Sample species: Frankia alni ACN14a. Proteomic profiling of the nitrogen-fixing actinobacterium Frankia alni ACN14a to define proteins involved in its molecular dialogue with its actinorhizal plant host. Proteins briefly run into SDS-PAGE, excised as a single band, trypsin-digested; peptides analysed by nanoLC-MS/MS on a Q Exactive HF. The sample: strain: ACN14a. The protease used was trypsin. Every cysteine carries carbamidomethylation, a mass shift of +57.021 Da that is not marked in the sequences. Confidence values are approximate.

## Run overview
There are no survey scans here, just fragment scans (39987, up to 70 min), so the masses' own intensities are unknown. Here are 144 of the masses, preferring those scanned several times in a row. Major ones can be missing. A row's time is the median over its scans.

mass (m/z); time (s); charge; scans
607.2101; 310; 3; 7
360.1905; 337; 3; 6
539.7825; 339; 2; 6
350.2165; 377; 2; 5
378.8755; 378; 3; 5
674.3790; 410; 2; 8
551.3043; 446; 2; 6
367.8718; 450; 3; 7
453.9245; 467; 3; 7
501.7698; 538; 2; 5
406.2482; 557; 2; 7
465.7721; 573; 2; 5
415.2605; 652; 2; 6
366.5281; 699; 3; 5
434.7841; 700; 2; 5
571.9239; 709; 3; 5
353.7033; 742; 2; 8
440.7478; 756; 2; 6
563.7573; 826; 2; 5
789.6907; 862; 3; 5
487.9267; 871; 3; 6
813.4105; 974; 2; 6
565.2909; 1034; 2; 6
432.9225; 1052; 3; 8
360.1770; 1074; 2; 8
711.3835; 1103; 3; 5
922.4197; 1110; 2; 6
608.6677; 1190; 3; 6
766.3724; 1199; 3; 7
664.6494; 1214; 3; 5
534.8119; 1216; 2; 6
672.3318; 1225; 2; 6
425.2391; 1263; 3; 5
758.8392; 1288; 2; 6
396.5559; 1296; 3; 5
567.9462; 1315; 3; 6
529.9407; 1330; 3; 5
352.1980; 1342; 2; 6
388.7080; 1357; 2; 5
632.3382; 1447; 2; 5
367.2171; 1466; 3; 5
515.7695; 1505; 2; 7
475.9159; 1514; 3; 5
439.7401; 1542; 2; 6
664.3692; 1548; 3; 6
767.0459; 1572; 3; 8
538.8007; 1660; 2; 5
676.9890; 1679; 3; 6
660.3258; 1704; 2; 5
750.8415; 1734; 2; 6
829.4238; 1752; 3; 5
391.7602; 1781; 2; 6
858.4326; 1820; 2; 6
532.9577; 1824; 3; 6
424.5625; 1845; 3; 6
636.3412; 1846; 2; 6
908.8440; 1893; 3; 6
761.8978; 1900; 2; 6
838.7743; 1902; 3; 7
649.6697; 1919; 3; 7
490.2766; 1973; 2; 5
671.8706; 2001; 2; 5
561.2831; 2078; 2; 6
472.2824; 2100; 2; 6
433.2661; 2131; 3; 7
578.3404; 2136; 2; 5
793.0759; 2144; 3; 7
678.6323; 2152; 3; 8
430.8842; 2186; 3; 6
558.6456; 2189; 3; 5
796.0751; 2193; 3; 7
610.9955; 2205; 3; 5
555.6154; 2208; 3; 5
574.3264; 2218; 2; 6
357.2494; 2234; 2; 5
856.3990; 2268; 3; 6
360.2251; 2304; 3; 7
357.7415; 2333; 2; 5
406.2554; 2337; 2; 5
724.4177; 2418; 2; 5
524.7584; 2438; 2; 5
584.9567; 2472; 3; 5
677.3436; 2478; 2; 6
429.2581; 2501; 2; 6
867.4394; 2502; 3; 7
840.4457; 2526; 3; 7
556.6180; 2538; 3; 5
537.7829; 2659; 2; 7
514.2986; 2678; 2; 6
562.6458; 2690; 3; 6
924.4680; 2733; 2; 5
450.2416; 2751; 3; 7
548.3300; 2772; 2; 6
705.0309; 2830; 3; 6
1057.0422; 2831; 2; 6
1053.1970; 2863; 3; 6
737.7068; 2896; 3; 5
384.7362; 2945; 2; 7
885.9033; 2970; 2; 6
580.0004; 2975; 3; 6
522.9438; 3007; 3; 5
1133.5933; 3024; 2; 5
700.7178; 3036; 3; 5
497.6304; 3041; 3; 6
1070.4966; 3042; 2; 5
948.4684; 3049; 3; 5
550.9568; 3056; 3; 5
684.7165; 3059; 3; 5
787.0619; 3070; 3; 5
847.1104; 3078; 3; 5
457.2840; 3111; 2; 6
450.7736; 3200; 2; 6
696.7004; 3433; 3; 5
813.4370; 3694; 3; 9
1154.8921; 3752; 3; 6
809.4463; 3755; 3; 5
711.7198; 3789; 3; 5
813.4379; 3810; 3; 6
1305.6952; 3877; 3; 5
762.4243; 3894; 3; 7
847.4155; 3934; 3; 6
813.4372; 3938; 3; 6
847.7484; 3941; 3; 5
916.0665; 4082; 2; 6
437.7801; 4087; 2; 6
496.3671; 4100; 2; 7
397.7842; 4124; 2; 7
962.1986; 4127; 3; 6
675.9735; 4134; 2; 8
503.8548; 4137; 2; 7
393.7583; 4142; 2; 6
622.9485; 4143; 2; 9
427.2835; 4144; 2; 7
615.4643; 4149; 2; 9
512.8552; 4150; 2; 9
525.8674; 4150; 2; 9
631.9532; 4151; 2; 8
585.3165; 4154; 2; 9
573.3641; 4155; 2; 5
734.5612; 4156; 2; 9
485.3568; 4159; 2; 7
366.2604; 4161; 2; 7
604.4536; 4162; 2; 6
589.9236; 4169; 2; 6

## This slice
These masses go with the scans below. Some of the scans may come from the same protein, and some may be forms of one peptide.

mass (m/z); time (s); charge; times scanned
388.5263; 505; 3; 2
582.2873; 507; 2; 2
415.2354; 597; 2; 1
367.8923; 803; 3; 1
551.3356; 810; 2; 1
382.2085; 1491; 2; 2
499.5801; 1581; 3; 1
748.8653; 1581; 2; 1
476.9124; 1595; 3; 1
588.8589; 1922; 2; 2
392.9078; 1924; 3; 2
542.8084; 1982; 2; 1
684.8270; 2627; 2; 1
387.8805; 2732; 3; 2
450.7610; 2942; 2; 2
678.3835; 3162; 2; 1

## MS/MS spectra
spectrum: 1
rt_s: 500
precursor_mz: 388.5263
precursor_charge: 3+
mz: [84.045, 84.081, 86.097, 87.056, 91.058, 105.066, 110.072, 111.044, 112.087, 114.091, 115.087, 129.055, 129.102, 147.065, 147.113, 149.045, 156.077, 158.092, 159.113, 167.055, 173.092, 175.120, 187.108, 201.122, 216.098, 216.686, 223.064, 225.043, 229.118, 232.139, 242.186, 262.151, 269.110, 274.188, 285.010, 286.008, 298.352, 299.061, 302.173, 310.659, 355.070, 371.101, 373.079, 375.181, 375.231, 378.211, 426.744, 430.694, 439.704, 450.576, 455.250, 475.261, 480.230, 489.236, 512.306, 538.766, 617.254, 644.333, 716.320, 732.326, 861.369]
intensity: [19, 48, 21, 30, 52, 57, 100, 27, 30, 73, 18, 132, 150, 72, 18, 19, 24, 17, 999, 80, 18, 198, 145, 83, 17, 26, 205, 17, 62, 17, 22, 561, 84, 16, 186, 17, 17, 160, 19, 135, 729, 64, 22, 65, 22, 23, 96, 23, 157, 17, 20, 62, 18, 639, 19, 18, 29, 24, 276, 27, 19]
Ion assignments:
175.120  y1+ +R
262.151  y2+ +S
310.659  y5++ +SRD
375.181  y6++ +E
439.704  y7++ +E
489.236  y8++ +V
538.766  y9++ +V
187.108  b2+ +SV
158.092  y1-NH3+
732.326  y6-NH3+
861.369  y7-NH3+
430.694  y7-H2O++
480.230  y8-H2O++
159.113  a2+
201.122  internal-VE-CO
229.118  internal-VE
84.045  E-H2O immonium
112.087  R-NH3 immonium
ID: SVVEESRDSR 0.99
From: ATPase (FRAAL2341, Q0RN99)

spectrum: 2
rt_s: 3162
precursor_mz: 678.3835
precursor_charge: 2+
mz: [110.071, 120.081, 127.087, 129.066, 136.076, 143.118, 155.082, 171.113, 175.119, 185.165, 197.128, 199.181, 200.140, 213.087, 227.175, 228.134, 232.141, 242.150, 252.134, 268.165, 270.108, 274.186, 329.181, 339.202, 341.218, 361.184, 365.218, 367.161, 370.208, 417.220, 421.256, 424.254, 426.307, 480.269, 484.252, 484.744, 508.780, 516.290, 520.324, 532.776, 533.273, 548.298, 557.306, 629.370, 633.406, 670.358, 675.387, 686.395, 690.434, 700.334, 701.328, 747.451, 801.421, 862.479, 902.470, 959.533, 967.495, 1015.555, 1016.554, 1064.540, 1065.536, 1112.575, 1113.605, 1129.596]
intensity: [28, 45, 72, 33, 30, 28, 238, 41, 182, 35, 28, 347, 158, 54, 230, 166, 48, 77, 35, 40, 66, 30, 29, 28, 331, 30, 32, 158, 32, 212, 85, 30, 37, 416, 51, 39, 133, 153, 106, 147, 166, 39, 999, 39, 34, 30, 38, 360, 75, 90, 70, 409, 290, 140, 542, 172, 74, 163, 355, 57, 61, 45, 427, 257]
Ion assignments:
175.119  y1+ +R
232.141  y2+ +G
417.220  y4+ +GQ
516.290  y5+ +V
629.370  y6+ +L
686.395  y7+ +G
801.421  y8+ +D
902.470  y9+ +T
1015.555  y10+ +L
1129.596  y11+ +N
227.175  b2+ +LL
341.218  b3+ +N
1112.575  y11-NH3+
199.181  a2+
329.181  internal-NLT
ID: LLNLTDGLVGQGR 0.99
From: ATPase (FRAAL2341, Q0RN99)
Likely co-fragmented peptide: GAIPGPDGGLVFVR (2+, m/z 677.88): b2+ 129.066, b3+ 242.150, y2+ 274.186, b4+ 339.202, y3+ 421.256, y4+ 520.324, y5+ 633.406, y6+ 690.434, y7+ 747.451, y8+ 862.479, y9+ 959.533, y10+ 1016.554, y11+ 1113.605

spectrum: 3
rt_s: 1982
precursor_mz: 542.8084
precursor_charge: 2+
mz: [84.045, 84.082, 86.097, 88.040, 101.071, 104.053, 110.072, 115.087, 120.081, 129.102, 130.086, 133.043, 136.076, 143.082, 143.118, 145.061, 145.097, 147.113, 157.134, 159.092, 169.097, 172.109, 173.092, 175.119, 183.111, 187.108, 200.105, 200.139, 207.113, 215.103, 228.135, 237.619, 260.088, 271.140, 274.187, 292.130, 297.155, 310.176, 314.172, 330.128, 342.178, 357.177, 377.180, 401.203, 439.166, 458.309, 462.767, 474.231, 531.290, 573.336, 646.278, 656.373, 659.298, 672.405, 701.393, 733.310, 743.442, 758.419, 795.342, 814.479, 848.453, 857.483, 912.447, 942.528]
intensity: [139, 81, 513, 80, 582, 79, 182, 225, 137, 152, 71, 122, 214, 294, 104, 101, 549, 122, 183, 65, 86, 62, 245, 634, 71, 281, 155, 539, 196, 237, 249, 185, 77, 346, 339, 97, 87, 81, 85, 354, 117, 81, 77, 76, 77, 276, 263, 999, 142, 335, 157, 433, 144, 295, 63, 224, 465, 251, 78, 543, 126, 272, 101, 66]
Ion assignments:
175.119  y1+ +R
274.187  y2+ +V
458.309  y4+ +AI
573.336  y5+ +D
672.405  y6+ +V
743.442  y7+ +A
814.479  y8+ +A
143.082  b2+ +AA
271.140  b3+ +Q
342.178  b4+ +A
462.767  y9-H2O++
115.087  a2+
357.177  internal-AAVD
84.045  Q-NH3 immonium
86.097  L/I immonium
88.040  D immonium
101.071  Q immonium
ID: AAQAAVDAIVR 0.99
From: Glycosyl hydrolase (FRAAL3476, Q0RK40)

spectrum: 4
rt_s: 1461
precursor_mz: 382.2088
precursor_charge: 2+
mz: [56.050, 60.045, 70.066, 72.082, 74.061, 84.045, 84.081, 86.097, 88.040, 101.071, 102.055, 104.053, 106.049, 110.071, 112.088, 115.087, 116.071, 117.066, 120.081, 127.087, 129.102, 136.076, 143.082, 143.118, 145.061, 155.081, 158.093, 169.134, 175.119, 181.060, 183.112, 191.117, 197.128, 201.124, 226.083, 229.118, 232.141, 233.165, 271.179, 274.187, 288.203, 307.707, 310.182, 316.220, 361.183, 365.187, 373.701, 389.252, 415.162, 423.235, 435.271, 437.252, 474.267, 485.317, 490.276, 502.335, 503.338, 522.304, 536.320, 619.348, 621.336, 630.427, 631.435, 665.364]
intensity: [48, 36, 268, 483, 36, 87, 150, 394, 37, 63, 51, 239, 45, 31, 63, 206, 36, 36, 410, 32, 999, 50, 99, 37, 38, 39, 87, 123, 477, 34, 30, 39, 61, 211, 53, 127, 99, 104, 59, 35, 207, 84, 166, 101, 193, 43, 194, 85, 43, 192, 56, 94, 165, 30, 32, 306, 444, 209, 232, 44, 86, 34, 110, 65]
Ion assignments:
175.119  y1+ +R
423.235  y3+ +TF
522.304  y4+ +V
310.182  y5++ +P
145.061  b2+ +SG
158.093  y1-NH3+
60.045  a1+
117.066  a2+
70.066  P immonium
72.082  V immonium
74.061  T immonium
112.088  R-NH3 immonium
120.081  F immonium
ID: SGPVTFR 0.50; or AAFIEGR 0.10
Another sequence also explains some of the peaks.
From: Glycosyl hydrolase (FRAAL3476, Q0RK40), if the peptide is right

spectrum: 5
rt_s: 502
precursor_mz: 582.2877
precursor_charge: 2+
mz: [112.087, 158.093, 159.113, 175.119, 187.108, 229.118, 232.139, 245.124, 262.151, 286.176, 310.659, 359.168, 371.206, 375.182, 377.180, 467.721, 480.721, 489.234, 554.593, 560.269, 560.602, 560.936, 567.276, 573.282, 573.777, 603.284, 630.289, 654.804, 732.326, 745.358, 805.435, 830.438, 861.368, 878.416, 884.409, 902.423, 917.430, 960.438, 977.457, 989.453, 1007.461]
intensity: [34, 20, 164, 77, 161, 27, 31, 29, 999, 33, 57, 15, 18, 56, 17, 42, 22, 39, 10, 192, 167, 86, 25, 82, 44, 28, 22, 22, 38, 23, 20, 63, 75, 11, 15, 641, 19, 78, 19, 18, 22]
Same neutral mass as scan 1, in a different charge state and at about the same time. Shared peaks include scan 1's b2+, y1+, y2+, y5++, y6++ and y8++.
Ion assignments:
175.119  y1+ +R
262.151  y2+ +S
377.180  y3+ +D
310.659  y5++ +SR
375.182  y6++ +E
977.457  y8+ +VE
489.234  y8++
187.108  b2+ +SV
286.176  b3+ +V
902.423  b8+
989.453  b9+ +S
158.093  y1-NH3+
245.124  y2-NH3+
359.168  y3-H2O+
603.284  y5-NH3+
732.326  y6-NH3+
861.368  y7-NH3+
960.438  y8-NH3+
480.721  y8-NH3++
884.409  b8-H2O+
159.113  a2+
573.282  prec-H2O++
573.777  prec-NH3++
229.118  internal-VE
112.087  R-NH3 immonium
ID: SVVEESRDSR 0.99
From: ATPase (FRAAL2341, Q0RN99)

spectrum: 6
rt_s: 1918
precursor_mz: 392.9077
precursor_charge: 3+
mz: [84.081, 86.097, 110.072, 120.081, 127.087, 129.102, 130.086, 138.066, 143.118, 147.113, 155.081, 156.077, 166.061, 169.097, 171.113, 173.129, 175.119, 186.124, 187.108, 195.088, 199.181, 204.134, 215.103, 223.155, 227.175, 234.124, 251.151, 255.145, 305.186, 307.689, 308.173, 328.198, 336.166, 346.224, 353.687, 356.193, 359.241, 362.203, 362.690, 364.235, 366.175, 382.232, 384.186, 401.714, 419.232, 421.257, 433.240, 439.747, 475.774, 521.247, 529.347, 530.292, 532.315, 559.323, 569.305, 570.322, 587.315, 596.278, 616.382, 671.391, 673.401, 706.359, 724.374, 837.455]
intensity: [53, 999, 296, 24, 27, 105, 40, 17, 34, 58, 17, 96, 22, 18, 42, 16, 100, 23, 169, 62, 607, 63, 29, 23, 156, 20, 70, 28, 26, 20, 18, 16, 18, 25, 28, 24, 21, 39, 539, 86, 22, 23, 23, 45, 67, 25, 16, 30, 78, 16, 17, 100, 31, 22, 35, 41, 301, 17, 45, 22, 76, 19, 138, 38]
Ion assignments:
147.113  y1+ +K
204.134  y2+ +G
362.203  y4+ +GT
433.240  y5+ +A
530.292  y6+ +P
587.315  y7+ +G
724.374  y8+ +H
362.690  y8++
837.455  y9+ +L
419.232  y9++
475.774  y10++ +L
532.315  y11++ +I
227.175  b2+ +LI
129.102  y1-H2O+
130.086  y1-NH3+
186.124  y2-H2O+
187.108  y2-NH3+
569.305  y7-H2O+
706.359  y8-H2O+
353.687  y8-H2O++
199.181  a2+
127.087  internal-GP-CO
155.081  internal-GP
169.097  internal-PA
195.088  internal-HG
223.155  internal-LH-CO
251.151  internal-LH
308.173  internal-LHG
364.235  internal-LLH
384.186  internal-PAGTG
421.257  internal-LLHG
84.081  K-NH3 immonium
86.097  L/I immonium
110.072  H immonium
ID: LILLHGPAGTGK 0.99
From: ATPase (FRAAL2341, Q0RN99)

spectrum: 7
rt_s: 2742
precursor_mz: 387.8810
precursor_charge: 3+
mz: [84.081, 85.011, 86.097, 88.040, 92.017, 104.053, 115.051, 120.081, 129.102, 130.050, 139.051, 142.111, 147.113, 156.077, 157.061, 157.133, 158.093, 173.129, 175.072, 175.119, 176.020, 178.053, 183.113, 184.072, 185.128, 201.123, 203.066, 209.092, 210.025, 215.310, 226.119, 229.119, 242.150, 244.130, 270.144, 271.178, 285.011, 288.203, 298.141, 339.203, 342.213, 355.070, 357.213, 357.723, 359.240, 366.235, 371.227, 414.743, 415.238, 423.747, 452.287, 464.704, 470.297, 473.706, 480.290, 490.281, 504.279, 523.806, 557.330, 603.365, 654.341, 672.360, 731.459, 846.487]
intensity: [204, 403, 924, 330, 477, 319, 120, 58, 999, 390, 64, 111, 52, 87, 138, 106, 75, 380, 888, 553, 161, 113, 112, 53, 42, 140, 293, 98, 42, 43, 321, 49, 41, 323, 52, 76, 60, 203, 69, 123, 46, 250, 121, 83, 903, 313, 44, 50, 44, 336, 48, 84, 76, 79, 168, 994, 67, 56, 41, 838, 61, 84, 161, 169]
Ion assignments:
175.119  y1+ +R
288.203  y2+ +I
359.240  y3+ +A
490.281  y4+ +M
603.365  y5+ +L
731.459  y6+ +K
366.235  y6++
846.487  y7+ +D
423.747  y7++
480.290  y8++ +L
523.806  y9++ +S
203.066  b2+ +DS
672.360  b6+
158.093  y1-NH3+
271.178  y2-NH3+
342.213  y3-NH3+
357.723  y6-NH3++
414.743  y7-H2O++
415.238  y7-NH3++
298.141  b3-H2O+
654.341  b6-H2O+
88.040  a1+
175.072  a2+
157.133  internal-AI-CO
173.129  internal-SL-CO
183.113  internal-SL-H2O
185.128  internal-AI
201.123  internal-SL
229.119  internal-LD
244.130  internal-DK
357.213  internal-LDK
470.297  internal-LDKL
84.081  K-NH3 immonium
86.097  L/I immonium
104.053  M immonium
ID: DSLDKLMAIR 0.99
From: ATPase (FRAAL2341, Q0RN99)

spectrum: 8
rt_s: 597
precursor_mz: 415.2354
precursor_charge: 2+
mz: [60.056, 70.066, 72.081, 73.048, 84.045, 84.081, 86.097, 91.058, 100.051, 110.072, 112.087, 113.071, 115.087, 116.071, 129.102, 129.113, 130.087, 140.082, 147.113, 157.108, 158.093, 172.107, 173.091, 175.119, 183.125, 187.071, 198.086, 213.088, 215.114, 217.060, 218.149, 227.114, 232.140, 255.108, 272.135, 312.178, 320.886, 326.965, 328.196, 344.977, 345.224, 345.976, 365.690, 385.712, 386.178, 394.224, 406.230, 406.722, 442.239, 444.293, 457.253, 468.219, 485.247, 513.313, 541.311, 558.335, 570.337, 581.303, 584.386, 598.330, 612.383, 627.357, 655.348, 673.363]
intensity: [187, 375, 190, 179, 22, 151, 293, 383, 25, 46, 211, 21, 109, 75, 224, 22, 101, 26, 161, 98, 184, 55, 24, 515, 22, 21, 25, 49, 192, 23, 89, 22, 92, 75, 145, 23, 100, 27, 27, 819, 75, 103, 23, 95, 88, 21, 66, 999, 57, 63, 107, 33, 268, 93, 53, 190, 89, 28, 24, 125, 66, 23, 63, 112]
Ion assignments:
175.119  y1+ +R
232.140  y2+ +G
345.224  y3+ +I
444.293  y4+ +V
558.335  y5+ +N
673.363  y6+ +D
272.135  b2+ +RD
386.178  b3+ +N
485.247  b4+ +V
598.330  b5+ +I
655.348  b6+ +G
157.108  y1-H2O+
158.093  y1-NH3+
215.114  y2-NH3+
328.196  y3-NH3+
541.311  y5-NH3+
255.108  b2-NH3+
468.219  b4-NH3+
581.303  b5-NH3+
129.113  a1+
457.253  a4+
570.337  a5+
627.357  a6+
406.230  prec-H2O++
406.722  prec-NH3++
72.081  V immonium
86.097  L/I immonium
112.087  R-NH3 immonium
ID: RDNVIGR 0.99
From: ATPase (FRAAL2341, Q0RN99)

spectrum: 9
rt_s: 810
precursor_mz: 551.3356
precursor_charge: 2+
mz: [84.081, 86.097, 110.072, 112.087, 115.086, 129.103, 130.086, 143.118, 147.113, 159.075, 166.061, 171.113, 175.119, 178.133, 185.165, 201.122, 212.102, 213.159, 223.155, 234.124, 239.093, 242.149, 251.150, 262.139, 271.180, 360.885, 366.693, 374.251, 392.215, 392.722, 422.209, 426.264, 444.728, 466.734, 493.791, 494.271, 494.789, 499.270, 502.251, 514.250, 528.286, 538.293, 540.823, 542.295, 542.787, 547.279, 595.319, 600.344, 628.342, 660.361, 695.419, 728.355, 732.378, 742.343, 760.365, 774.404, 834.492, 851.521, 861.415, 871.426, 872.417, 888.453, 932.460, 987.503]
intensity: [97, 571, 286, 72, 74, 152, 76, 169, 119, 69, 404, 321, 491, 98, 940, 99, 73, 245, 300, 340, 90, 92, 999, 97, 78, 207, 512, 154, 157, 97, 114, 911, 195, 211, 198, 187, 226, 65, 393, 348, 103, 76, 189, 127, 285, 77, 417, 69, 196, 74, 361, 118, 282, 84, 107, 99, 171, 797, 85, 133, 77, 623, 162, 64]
Ion assignments:
175.119  y1+ +R
851.521  y8+
426.264  y8++
494.789  y9++ +H
251.150  b2+ +LH
834.492  y8-NH3+
223.155  a2+
86.097  L/I immonium
110.072  H immonium
112.087  R-NH3 immonium
ID: LHPAVVRPGR 0.90
From: ATPase (FRAAL2341, Q0RN99)
Likely co-fragmented peptide: VAAEHGYTVR (2+, m/z 551.79): b2+ 171.113, b3+ 242.149, y5+ 595.319, y6+ 732.378, y7+ 861.415, y8+ 932.460

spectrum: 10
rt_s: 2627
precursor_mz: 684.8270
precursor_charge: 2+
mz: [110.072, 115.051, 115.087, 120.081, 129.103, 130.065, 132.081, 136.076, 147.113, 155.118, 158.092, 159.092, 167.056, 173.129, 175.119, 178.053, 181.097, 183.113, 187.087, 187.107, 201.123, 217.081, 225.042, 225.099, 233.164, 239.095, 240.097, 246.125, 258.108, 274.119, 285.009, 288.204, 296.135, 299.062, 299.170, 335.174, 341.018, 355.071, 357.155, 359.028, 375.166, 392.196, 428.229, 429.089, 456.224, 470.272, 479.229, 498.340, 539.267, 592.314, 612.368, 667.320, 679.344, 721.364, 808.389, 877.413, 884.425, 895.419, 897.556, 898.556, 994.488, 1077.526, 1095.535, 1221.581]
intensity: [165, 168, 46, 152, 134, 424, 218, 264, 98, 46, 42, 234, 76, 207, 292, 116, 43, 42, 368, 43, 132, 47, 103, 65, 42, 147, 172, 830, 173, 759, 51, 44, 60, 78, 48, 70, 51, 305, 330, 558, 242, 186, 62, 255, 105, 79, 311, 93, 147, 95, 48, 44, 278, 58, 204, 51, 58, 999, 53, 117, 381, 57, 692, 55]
Ion assignments:
147.113  y1+ +K
335.174  y3+ +GM
392.196  y4+ +G
479.229  y5+ +S
592.314  y6+ +L
679.344  y7+ +S
808.389  y8+ +E
895.419  y9+ +S
994.488  y10+ +V
1095.535  y11+ +T
274.119  b2+ +SW
375.166  b3+ +T
129.103  y1-H2O+
877.413  y9-H2O+
1077.526  y11-H2O+
539.267  y11-H2O++
357.155  b3-H2O+
456.224  b4-H2O+
246.125  a2+
115.051  internal-GG
173.129  internal-TV-CO
183.113  internal-TV-H2O
187.107  internal-VS
201.123  internal-TV
217.081  internal-SE
159.092  W immonium
ID: SWTVSESLSGGMK 0.99
From: ATPase (FRAAL2341, Q0RN99)

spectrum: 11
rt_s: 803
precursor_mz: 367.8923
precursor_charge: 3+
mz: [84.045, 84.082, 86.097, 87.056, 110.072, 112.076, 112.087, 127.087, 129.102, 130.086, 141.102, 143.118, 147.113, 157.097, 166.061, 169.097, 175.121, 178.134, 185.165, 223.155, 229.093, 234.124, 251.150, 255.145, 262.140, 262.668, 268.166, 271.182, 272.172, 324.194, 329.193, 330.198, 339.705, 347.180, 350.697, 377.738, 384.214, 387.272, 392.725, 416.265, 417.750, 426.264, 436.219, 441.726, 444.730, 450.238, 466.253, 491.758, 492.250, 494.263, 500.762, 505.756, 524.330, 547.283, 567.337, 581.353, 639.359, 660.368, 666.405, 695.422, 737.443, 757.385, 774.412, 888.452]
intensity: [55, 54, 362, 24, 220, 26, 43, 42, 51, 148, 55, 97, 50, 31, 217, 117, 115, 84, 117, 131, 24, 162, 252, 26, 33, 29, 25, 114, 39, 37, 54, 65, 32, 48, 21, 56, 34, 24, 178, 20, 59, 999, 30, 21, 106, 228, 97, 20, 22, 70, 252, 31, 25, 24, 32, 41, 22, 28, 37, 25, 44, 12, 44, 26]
Same neutral mass as scan 9, in a different charge state and at about the same time. Recurring here: scan 9's b2+, y1+ and y8++.
Ion assignments:
175.121  y1+ +R
329.193  y3+ +PG
377.738  y7++
426.264  y8++ +P
330.198  y9+++ +H
251.150  b2+ +LH
567.337  y5-NH3+
666.405  y6-NH3+
737.443  y7-NH3+
417.750  y8-NH3++
223.155  a2+
141.102  internal-PA-CO
169.097  internal-PA
268.166  internal-PAV
86.097  L/I immonium
110.072  H immonium
112.087  R-NH3 immonium
ID: LHPAVVRPGR 0.90
From: ATPase (FRAAL2341, Q0RN99)

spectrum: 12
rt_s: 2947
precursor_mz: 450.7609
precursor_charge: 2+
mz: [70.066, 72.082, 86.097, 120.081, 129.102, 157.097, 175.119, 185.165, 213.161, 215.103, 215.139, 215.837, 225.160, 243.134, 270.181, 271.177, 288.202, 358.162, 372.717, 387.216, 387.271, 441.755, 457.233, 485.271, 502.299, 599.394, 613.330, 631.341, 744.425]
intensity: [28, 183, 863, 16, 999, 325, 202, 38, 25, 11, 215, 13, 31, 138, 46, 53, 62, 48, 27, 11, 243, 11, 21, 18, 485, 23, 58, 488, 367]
Ion assignments:
175.119  y1+ +R
288.202  y2+ +L
387.271  y3+ +V
502.299  y4+ +D
631.341  y5+ +E
744.425  y6+ +L
372.717  y6++
157.097  b2+ +GV
270.181  b3+ +L
271.177  y2-NH3+
485.271  y4-NH3+
129.102  a2+
441.755  prec-H2O++
185.165  internal-VL-CO
213.161  internal-VL
215.103  internal-DV
215.139  internal-LE-CO
243.134  internal-LE
358.162  internal-LED
72.082  V immonium
86.097  L/I immonium
ID: GVLEDVLR 0.99
From: ATPase (FRAAL2341, Q0RN99)

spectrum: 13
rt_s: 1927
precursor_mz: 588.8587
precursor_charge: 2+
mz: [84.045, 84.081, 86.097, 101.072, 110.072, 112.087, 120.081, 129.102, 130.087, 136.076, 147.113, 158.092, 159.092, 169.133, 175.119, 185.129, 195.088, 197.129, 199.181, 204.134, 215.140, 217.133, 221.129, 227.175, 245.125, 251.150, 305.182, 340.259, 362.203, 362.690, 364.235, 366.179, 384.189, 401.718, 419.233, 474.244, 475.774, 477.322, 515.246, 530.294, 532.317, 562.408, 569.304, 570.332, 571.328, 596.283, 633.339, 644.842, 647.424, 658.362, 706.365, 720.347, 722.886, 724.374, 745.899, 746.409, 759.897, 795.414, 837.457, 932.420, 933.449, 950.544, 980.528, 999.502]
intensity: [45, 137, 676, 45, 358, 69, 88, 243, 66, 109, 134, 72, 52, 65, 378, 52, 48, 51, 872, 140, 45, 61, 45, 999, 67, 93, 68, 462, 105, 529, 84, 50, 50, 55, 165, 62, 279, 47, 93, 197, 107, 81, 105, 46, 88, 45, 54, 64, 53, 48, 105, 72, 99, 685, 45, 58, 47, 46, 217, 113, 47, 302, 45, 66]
The same neutral mass as scan 6, in a different charge state and at about the same time. Recurring here: that scan's y4+, y6+, y8+, y8++, y9+, y9++, y10++ and y11++.
Ion assignments:
147.113  y1+ +K
204.134  y2+ +G
305.182  y3+ +T
362.203  y4+ +G
530.294  y6+ +PA
724.374  y8+ +HG
362.690  y8++
837.457  y9+ +L
419.233  y9++
950.544  y10+ +L
475.774  y10++
532.317  y11++ +I
227.175  b2+ +LI
340.259  b3+ +L
647.424  b6+ +LHG
129.102  y1-H2O+
130.087  y1-NH3+
569.304  y7-H2O+
706.365  y8-H2O+
199.181  a2+
195.088  internal-HG
251.150  internal-LH
364.235  internal-LLH
384.189  internal-PAGTG
477.322  internal-ILLH
84.081  K-NH3 immonium
86.097  L/I immonium
110.072  H immonium
ID: LILLHGPAGTGK 0.99
From: ATPase (FRAAL2341, Q0RN99)

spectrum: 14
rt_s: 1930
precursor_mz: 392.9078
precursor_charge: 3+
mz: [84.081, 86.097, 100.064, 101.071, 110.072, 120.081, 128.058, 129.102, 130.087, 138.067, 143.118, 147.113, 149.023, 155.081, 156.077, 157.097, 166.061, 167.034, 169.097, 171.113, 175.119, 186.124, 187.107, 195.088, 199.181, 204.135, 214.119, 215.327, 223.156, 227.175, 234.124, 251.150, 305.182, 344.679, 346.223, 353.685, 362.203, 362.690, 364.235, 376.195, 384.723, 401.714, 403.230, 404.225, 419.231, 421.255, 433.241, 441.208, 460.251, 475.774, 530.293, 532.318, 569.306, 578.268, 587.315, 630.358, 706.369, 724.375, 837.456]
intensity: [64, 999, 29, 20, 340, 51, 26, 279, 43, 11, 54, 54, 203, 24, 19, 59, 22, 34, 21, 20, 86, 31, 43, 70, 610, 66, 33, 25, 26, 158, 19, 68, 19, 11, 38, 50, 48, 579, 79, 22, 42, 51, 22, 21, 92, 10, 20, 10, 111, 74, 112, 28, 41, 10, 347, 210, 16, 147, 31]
Same precursor as scan 6 and at about the same time. The peaks in common include scan 6's y6+, y7+, y8+, y8++, y9+, y9++, y10++ and y11++.
Ion assignments:
147.113  y1+ +K
204.135  y2+ +G
305.182  y3+ +T
362.203  y4+ +G
433.241  y5+ +A
530.293  y6+ +P
587.315  y7+ +G
724.375  y8+ +H
362.690  y8++
837.456  y9+ +L
419.231  y9++
475.774  y10++ +L
532.318  y11++ +I
227.175  b2+ +LI
129.102  y1-H2O+
130.087  y1-NH3+
186.124  y2-H2O+
187.107  y2-NH3+
569.306  y7-H2O+
706.369  y8-H2O+
353.685  y8-H2O++
199.181  a2+
155.081  internal-GP
169.097  internal-PA
195.088  internal-HG
223.156  internal-LH-CO
251.150  internal-LH
364.235  internal-LLH
421.255  internal-LLHG
84.081  K-NH3 immonium
86.097  L/I immonium
110.072  H immonium
ID: LILLHGPAGTGK 0.99
From: ATPase (FRAAL2341, Q0RN99)

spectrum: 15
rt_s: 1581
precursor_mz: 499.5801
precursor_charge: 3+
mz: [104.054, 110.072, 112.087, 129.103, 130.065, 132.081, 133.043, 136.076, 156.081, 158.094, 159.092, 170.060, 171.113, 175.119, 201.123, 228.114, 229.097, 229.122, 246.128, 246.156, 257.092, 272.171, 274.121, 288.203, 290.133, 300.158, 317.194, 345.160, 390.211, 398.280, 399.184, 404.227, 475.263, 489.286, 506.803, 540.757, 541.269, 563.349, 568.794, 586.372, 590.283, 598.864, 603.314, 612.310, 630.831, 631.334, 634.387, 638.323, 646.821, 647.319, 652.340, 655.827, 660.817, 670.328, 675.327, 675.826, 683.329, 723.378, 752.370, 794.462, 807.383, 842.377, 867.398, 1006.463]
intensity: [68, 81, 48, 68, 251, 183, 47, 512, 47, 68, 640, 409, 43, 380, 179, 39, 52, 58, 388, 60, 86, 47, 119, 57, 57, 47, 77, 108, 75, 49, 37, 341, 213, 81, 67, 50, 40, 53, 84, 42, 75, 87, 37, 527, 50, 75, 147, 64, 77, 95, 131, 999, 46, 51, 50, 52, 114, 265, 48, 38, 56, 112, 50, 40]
Ion assignments:
175.119  y1+ +R
246.156  y2+ +A
317.194  y3+ +A
404.227  y4+ +S
475.263  y5+ +A
638.323  y6+ +Y
752.370  y7+ +N
867.398  y8+ +D
568.794  y10++ +IR
612.310  y11++ +S
655.827  y12++ +S
274.121  b2+ +WS
158.094  y1-NH3+
1006.463  y9-NH3+
646.821  y12-H2O++
647.319  y12-NH3++
842.377  b7-NH3+
201.123  internal-SI
112.087  R-NH3 immonium
136.076  Y immonium
159.092  W immonium
ID: WSSIRDNYASAAR 0.99
From: ATPase (FRAAL2341, Q0RN99)

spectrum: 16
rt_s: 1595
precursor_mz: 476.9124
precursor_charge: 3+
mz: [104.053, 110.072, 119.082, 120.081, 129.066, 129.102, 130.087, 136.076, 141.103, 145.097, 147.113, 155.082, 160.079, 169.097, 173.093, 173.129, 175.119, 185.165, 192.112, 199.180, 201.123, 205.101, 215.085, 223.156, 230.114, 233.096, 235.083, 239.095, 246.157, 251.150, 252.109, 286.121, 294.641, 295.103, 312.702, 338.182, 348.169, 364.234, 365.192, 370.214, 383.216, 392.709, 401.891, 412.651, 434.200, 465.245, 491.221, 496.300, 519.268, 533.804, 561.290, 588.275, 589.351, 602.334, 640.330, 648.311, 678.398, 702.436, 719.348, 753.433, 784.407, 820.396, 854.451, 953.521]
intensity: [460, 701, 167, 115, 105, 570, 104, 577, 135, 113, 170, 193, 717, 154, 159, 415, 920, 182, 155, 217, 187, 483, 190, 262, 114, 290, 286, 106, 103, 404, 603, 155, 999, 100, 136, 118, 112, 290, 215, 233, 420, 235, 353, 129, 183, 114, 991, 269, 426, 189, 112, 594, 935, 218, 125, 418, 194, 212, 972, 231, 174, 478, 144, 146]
Ion assignments:
175.119  y1+ +R
434.200  y4+ +GSD
491.221  y5+ +G
588.275  y6+ +P
294.641  y6++
678.398  b7+
561.290  b12-H2O++
185.165  a2+
338.182  internal-LSH
110.072  H immonium
136.076  Y immonium
ID: VLSHLAGYPGGSDR 0.90
From: Glycosyl hydrolase (FRAAL3476, Q0RK40)
Likely co-fragmented peptide: LLHLVDDKIHAR (3+, m/z 477.28): y2+ 246.157, b3+ 364.234, y3+ 383.216, y4+ 496.300, y7+ 854.451, y8+ 953.521

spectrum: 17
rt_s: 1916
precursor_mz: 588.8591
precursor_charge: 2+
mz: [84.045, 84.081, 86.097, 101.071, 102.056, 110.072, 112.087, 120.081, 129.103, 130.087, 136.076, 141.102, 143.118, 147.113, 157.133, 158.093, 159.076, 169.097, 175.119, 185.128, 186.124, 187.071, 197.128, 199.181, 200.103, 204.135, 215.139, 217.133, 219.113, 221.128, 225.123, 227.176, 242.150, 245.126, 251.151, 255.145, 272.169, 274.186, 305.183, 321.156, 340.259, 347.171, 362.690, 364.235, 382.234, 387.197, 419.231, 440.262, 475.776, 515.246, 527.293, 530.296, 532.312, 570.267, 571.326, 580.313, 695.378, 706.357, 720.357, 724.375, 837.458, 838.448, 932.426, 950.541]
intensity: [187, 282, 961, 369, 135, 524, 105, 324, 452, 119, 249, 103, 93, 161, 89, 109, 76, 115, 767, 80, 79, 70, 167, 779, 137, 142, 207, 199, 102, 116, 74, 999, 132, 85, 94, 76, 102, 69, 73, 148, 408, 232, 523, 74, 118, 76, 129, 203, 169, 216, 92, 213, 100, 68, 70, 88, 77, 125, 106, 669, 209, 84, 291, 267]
Same precursor as scan 13 and at about the same time. The peaks in common include that scan's y6+, y8+, y8++, y9+, y9++, y10+, y10++ and y11++.
Ion assignments:
147.113  y1+ +K
204.135  y2+ +G
305.183  y3+ +T
530.296  y6+ +PAG
724.375  y8+ +HG
362.690  y8++
837.458  y9+ +L
419.231  y9++
950.541  y10+ +L
475.776  y10++
532.312  y11++ +I
227.176  b2+ +LI
340.259  b3+ +L
129.103  y1-H2O+
130.087  y1-NH3+
186.124  y2-H2O+
706.357  y8-H2O+
199.181  a2+
141.102  internal-PA-CO
159.076  internal-GT
169.097  internal-PA
251.151  internal-LH
364.235  internal-LLH
84.081  K-NH3 immonium
86.097  L/I immonium
110.072  H immonium
ID: LILLHGPAGTGK 0.99
From: ATPase (FRAAL2341, Q0RN99)

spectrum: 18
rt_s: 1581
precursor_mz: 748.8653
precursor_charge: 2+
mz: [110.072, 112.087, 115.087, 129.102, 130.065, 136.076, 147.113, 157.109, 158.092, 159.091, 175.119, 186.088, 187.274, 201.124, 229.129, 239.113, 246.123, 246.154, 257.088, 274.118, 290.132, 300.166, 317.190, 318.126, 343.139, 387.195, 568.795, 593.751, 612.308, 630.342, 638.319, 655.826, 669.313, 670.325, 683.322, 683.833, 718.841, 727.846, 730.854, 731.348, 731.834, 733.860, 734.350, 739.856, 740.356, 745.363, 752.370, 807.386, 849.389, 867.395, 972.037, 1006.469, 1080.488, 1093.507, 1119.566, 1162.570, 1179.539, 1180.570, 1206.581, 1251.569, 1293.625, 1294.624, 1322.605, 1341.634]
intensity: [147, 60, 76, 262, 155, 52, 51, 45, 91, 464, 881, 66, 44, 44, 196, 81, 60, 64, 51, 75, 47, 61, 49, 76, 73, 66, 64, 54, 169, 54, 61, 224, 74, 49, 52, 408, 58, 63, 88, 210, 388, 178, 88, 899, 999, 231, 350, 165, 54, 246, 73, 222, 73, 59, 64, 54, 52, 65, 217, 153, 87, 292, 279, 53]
The same neutral mass as scan 15, in a different charge state and at about the same time. Shared peaks include that scan's y2+, y3+, y6+, y7+, y8+, y10++, y11++ and y12++.
Ion assignments:
175.119  y1+ +R
246.154  y2+ +A
317.190  y3+ +A
638.319  y6+ +YAS
752.370  y7+ +N
867.395  y8+ +D
568.795  y10++ +IR
612.308  y11++ +S
655.826  y12++ +S
274.118  b2+ +WS
630.342  b5+ +SIR
745.363  b6+ +D
1093.507  b9+ +NYA
1251.569  b11+ +SA
1322.605  b12+ +A
157.109  y1-H2O+
158.092  y1-NH3+
229.129  y2-NH3+
300.166  y3-NH3+
387.195  y4-NH3+
734.350  y7-H2O+
849.389  y8-H2O+
1006.469  y9-NH3+
1119.566  y10-NH3+
1206.581  y11-NH3+
1293.625  y12-NH3+
343.139  b3-H2O+
246.123  a2+
1294.624  a12+
739.856  prec-H2O++
740.356  prec-NH3++
201.124  internal-SI
112.087  R-NH3 immonium
136.076  Y immonium
159.091  W immonium
ID: WSSIRDNYASAAR 0.99
From: ATPase (FRAAL2341, Q0RN99)

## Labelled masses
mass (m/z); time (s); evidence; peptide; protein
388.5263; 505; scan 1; SVVEESRDSR; ATPase (Q0RN99)
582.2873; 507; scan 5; SVVEESRDSR; ATPase (Q0RN99)
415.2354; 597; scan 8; RDNVIGR; ATPase (Q0RN99)
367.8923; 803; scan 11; LHPAVVRPGR; ATPase (Q0RN99)
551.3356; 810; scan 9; LHPAVVRPGR; ATPase (Q0RN99)
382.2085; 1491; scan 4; SGPVTFR (only a guess); Glycosyl hydrolase (Q0RK40), if the peptide is right
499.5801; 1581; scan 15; WSSIRDNYASAAR; ATPase (Q0RN99)
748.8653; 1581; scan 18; WSSIRDNYASAAR; ATPase (Q0RN99)
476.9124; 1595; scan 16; VLSHLAGYPGGSDR; Glycosyl hydrolase (Q0RK40)
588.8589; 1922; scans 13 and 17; LILLHGPAGTGK; ATPase (Q0RN99)
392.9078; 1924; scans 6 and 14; LILLHGPAGTGK; ATPase (Q0RN99)
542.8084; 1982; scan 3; AAQAAVDAIVR; Glycosyl hydrolase (Q0RK40)
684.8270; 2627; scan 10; SWTVSESLSGGMK; ATPase (Q0RN99)
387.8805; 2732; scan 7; DSLDKLMAIR; ATPase (Q0RN99)
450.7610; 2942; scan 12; GVLEDVLR; ATPase (Q0RN99)
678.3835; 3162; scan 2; LLNLTDGLVGQGR; ATPase (Q0RN99)

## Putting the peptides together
- Scans 1, 2, 5, 6, 7, 8, 9, 10, 11, 12, 13, 14, 15, 17 and 18: 9 peptides of ATPase (FRAAL2341, Q0RN99). These scans cover residues 13-25, 82-91, 124-131, 168-209, 337-349 and 364-373 of its 430 residues.
- Scans 3 and 16: 2 peptides of Glycosyl hydrolase (FRAAL3476, Q0RK40). These scans cover residues 399-412 and 449-459 of its 665 residues. Scan 4 may belong here too.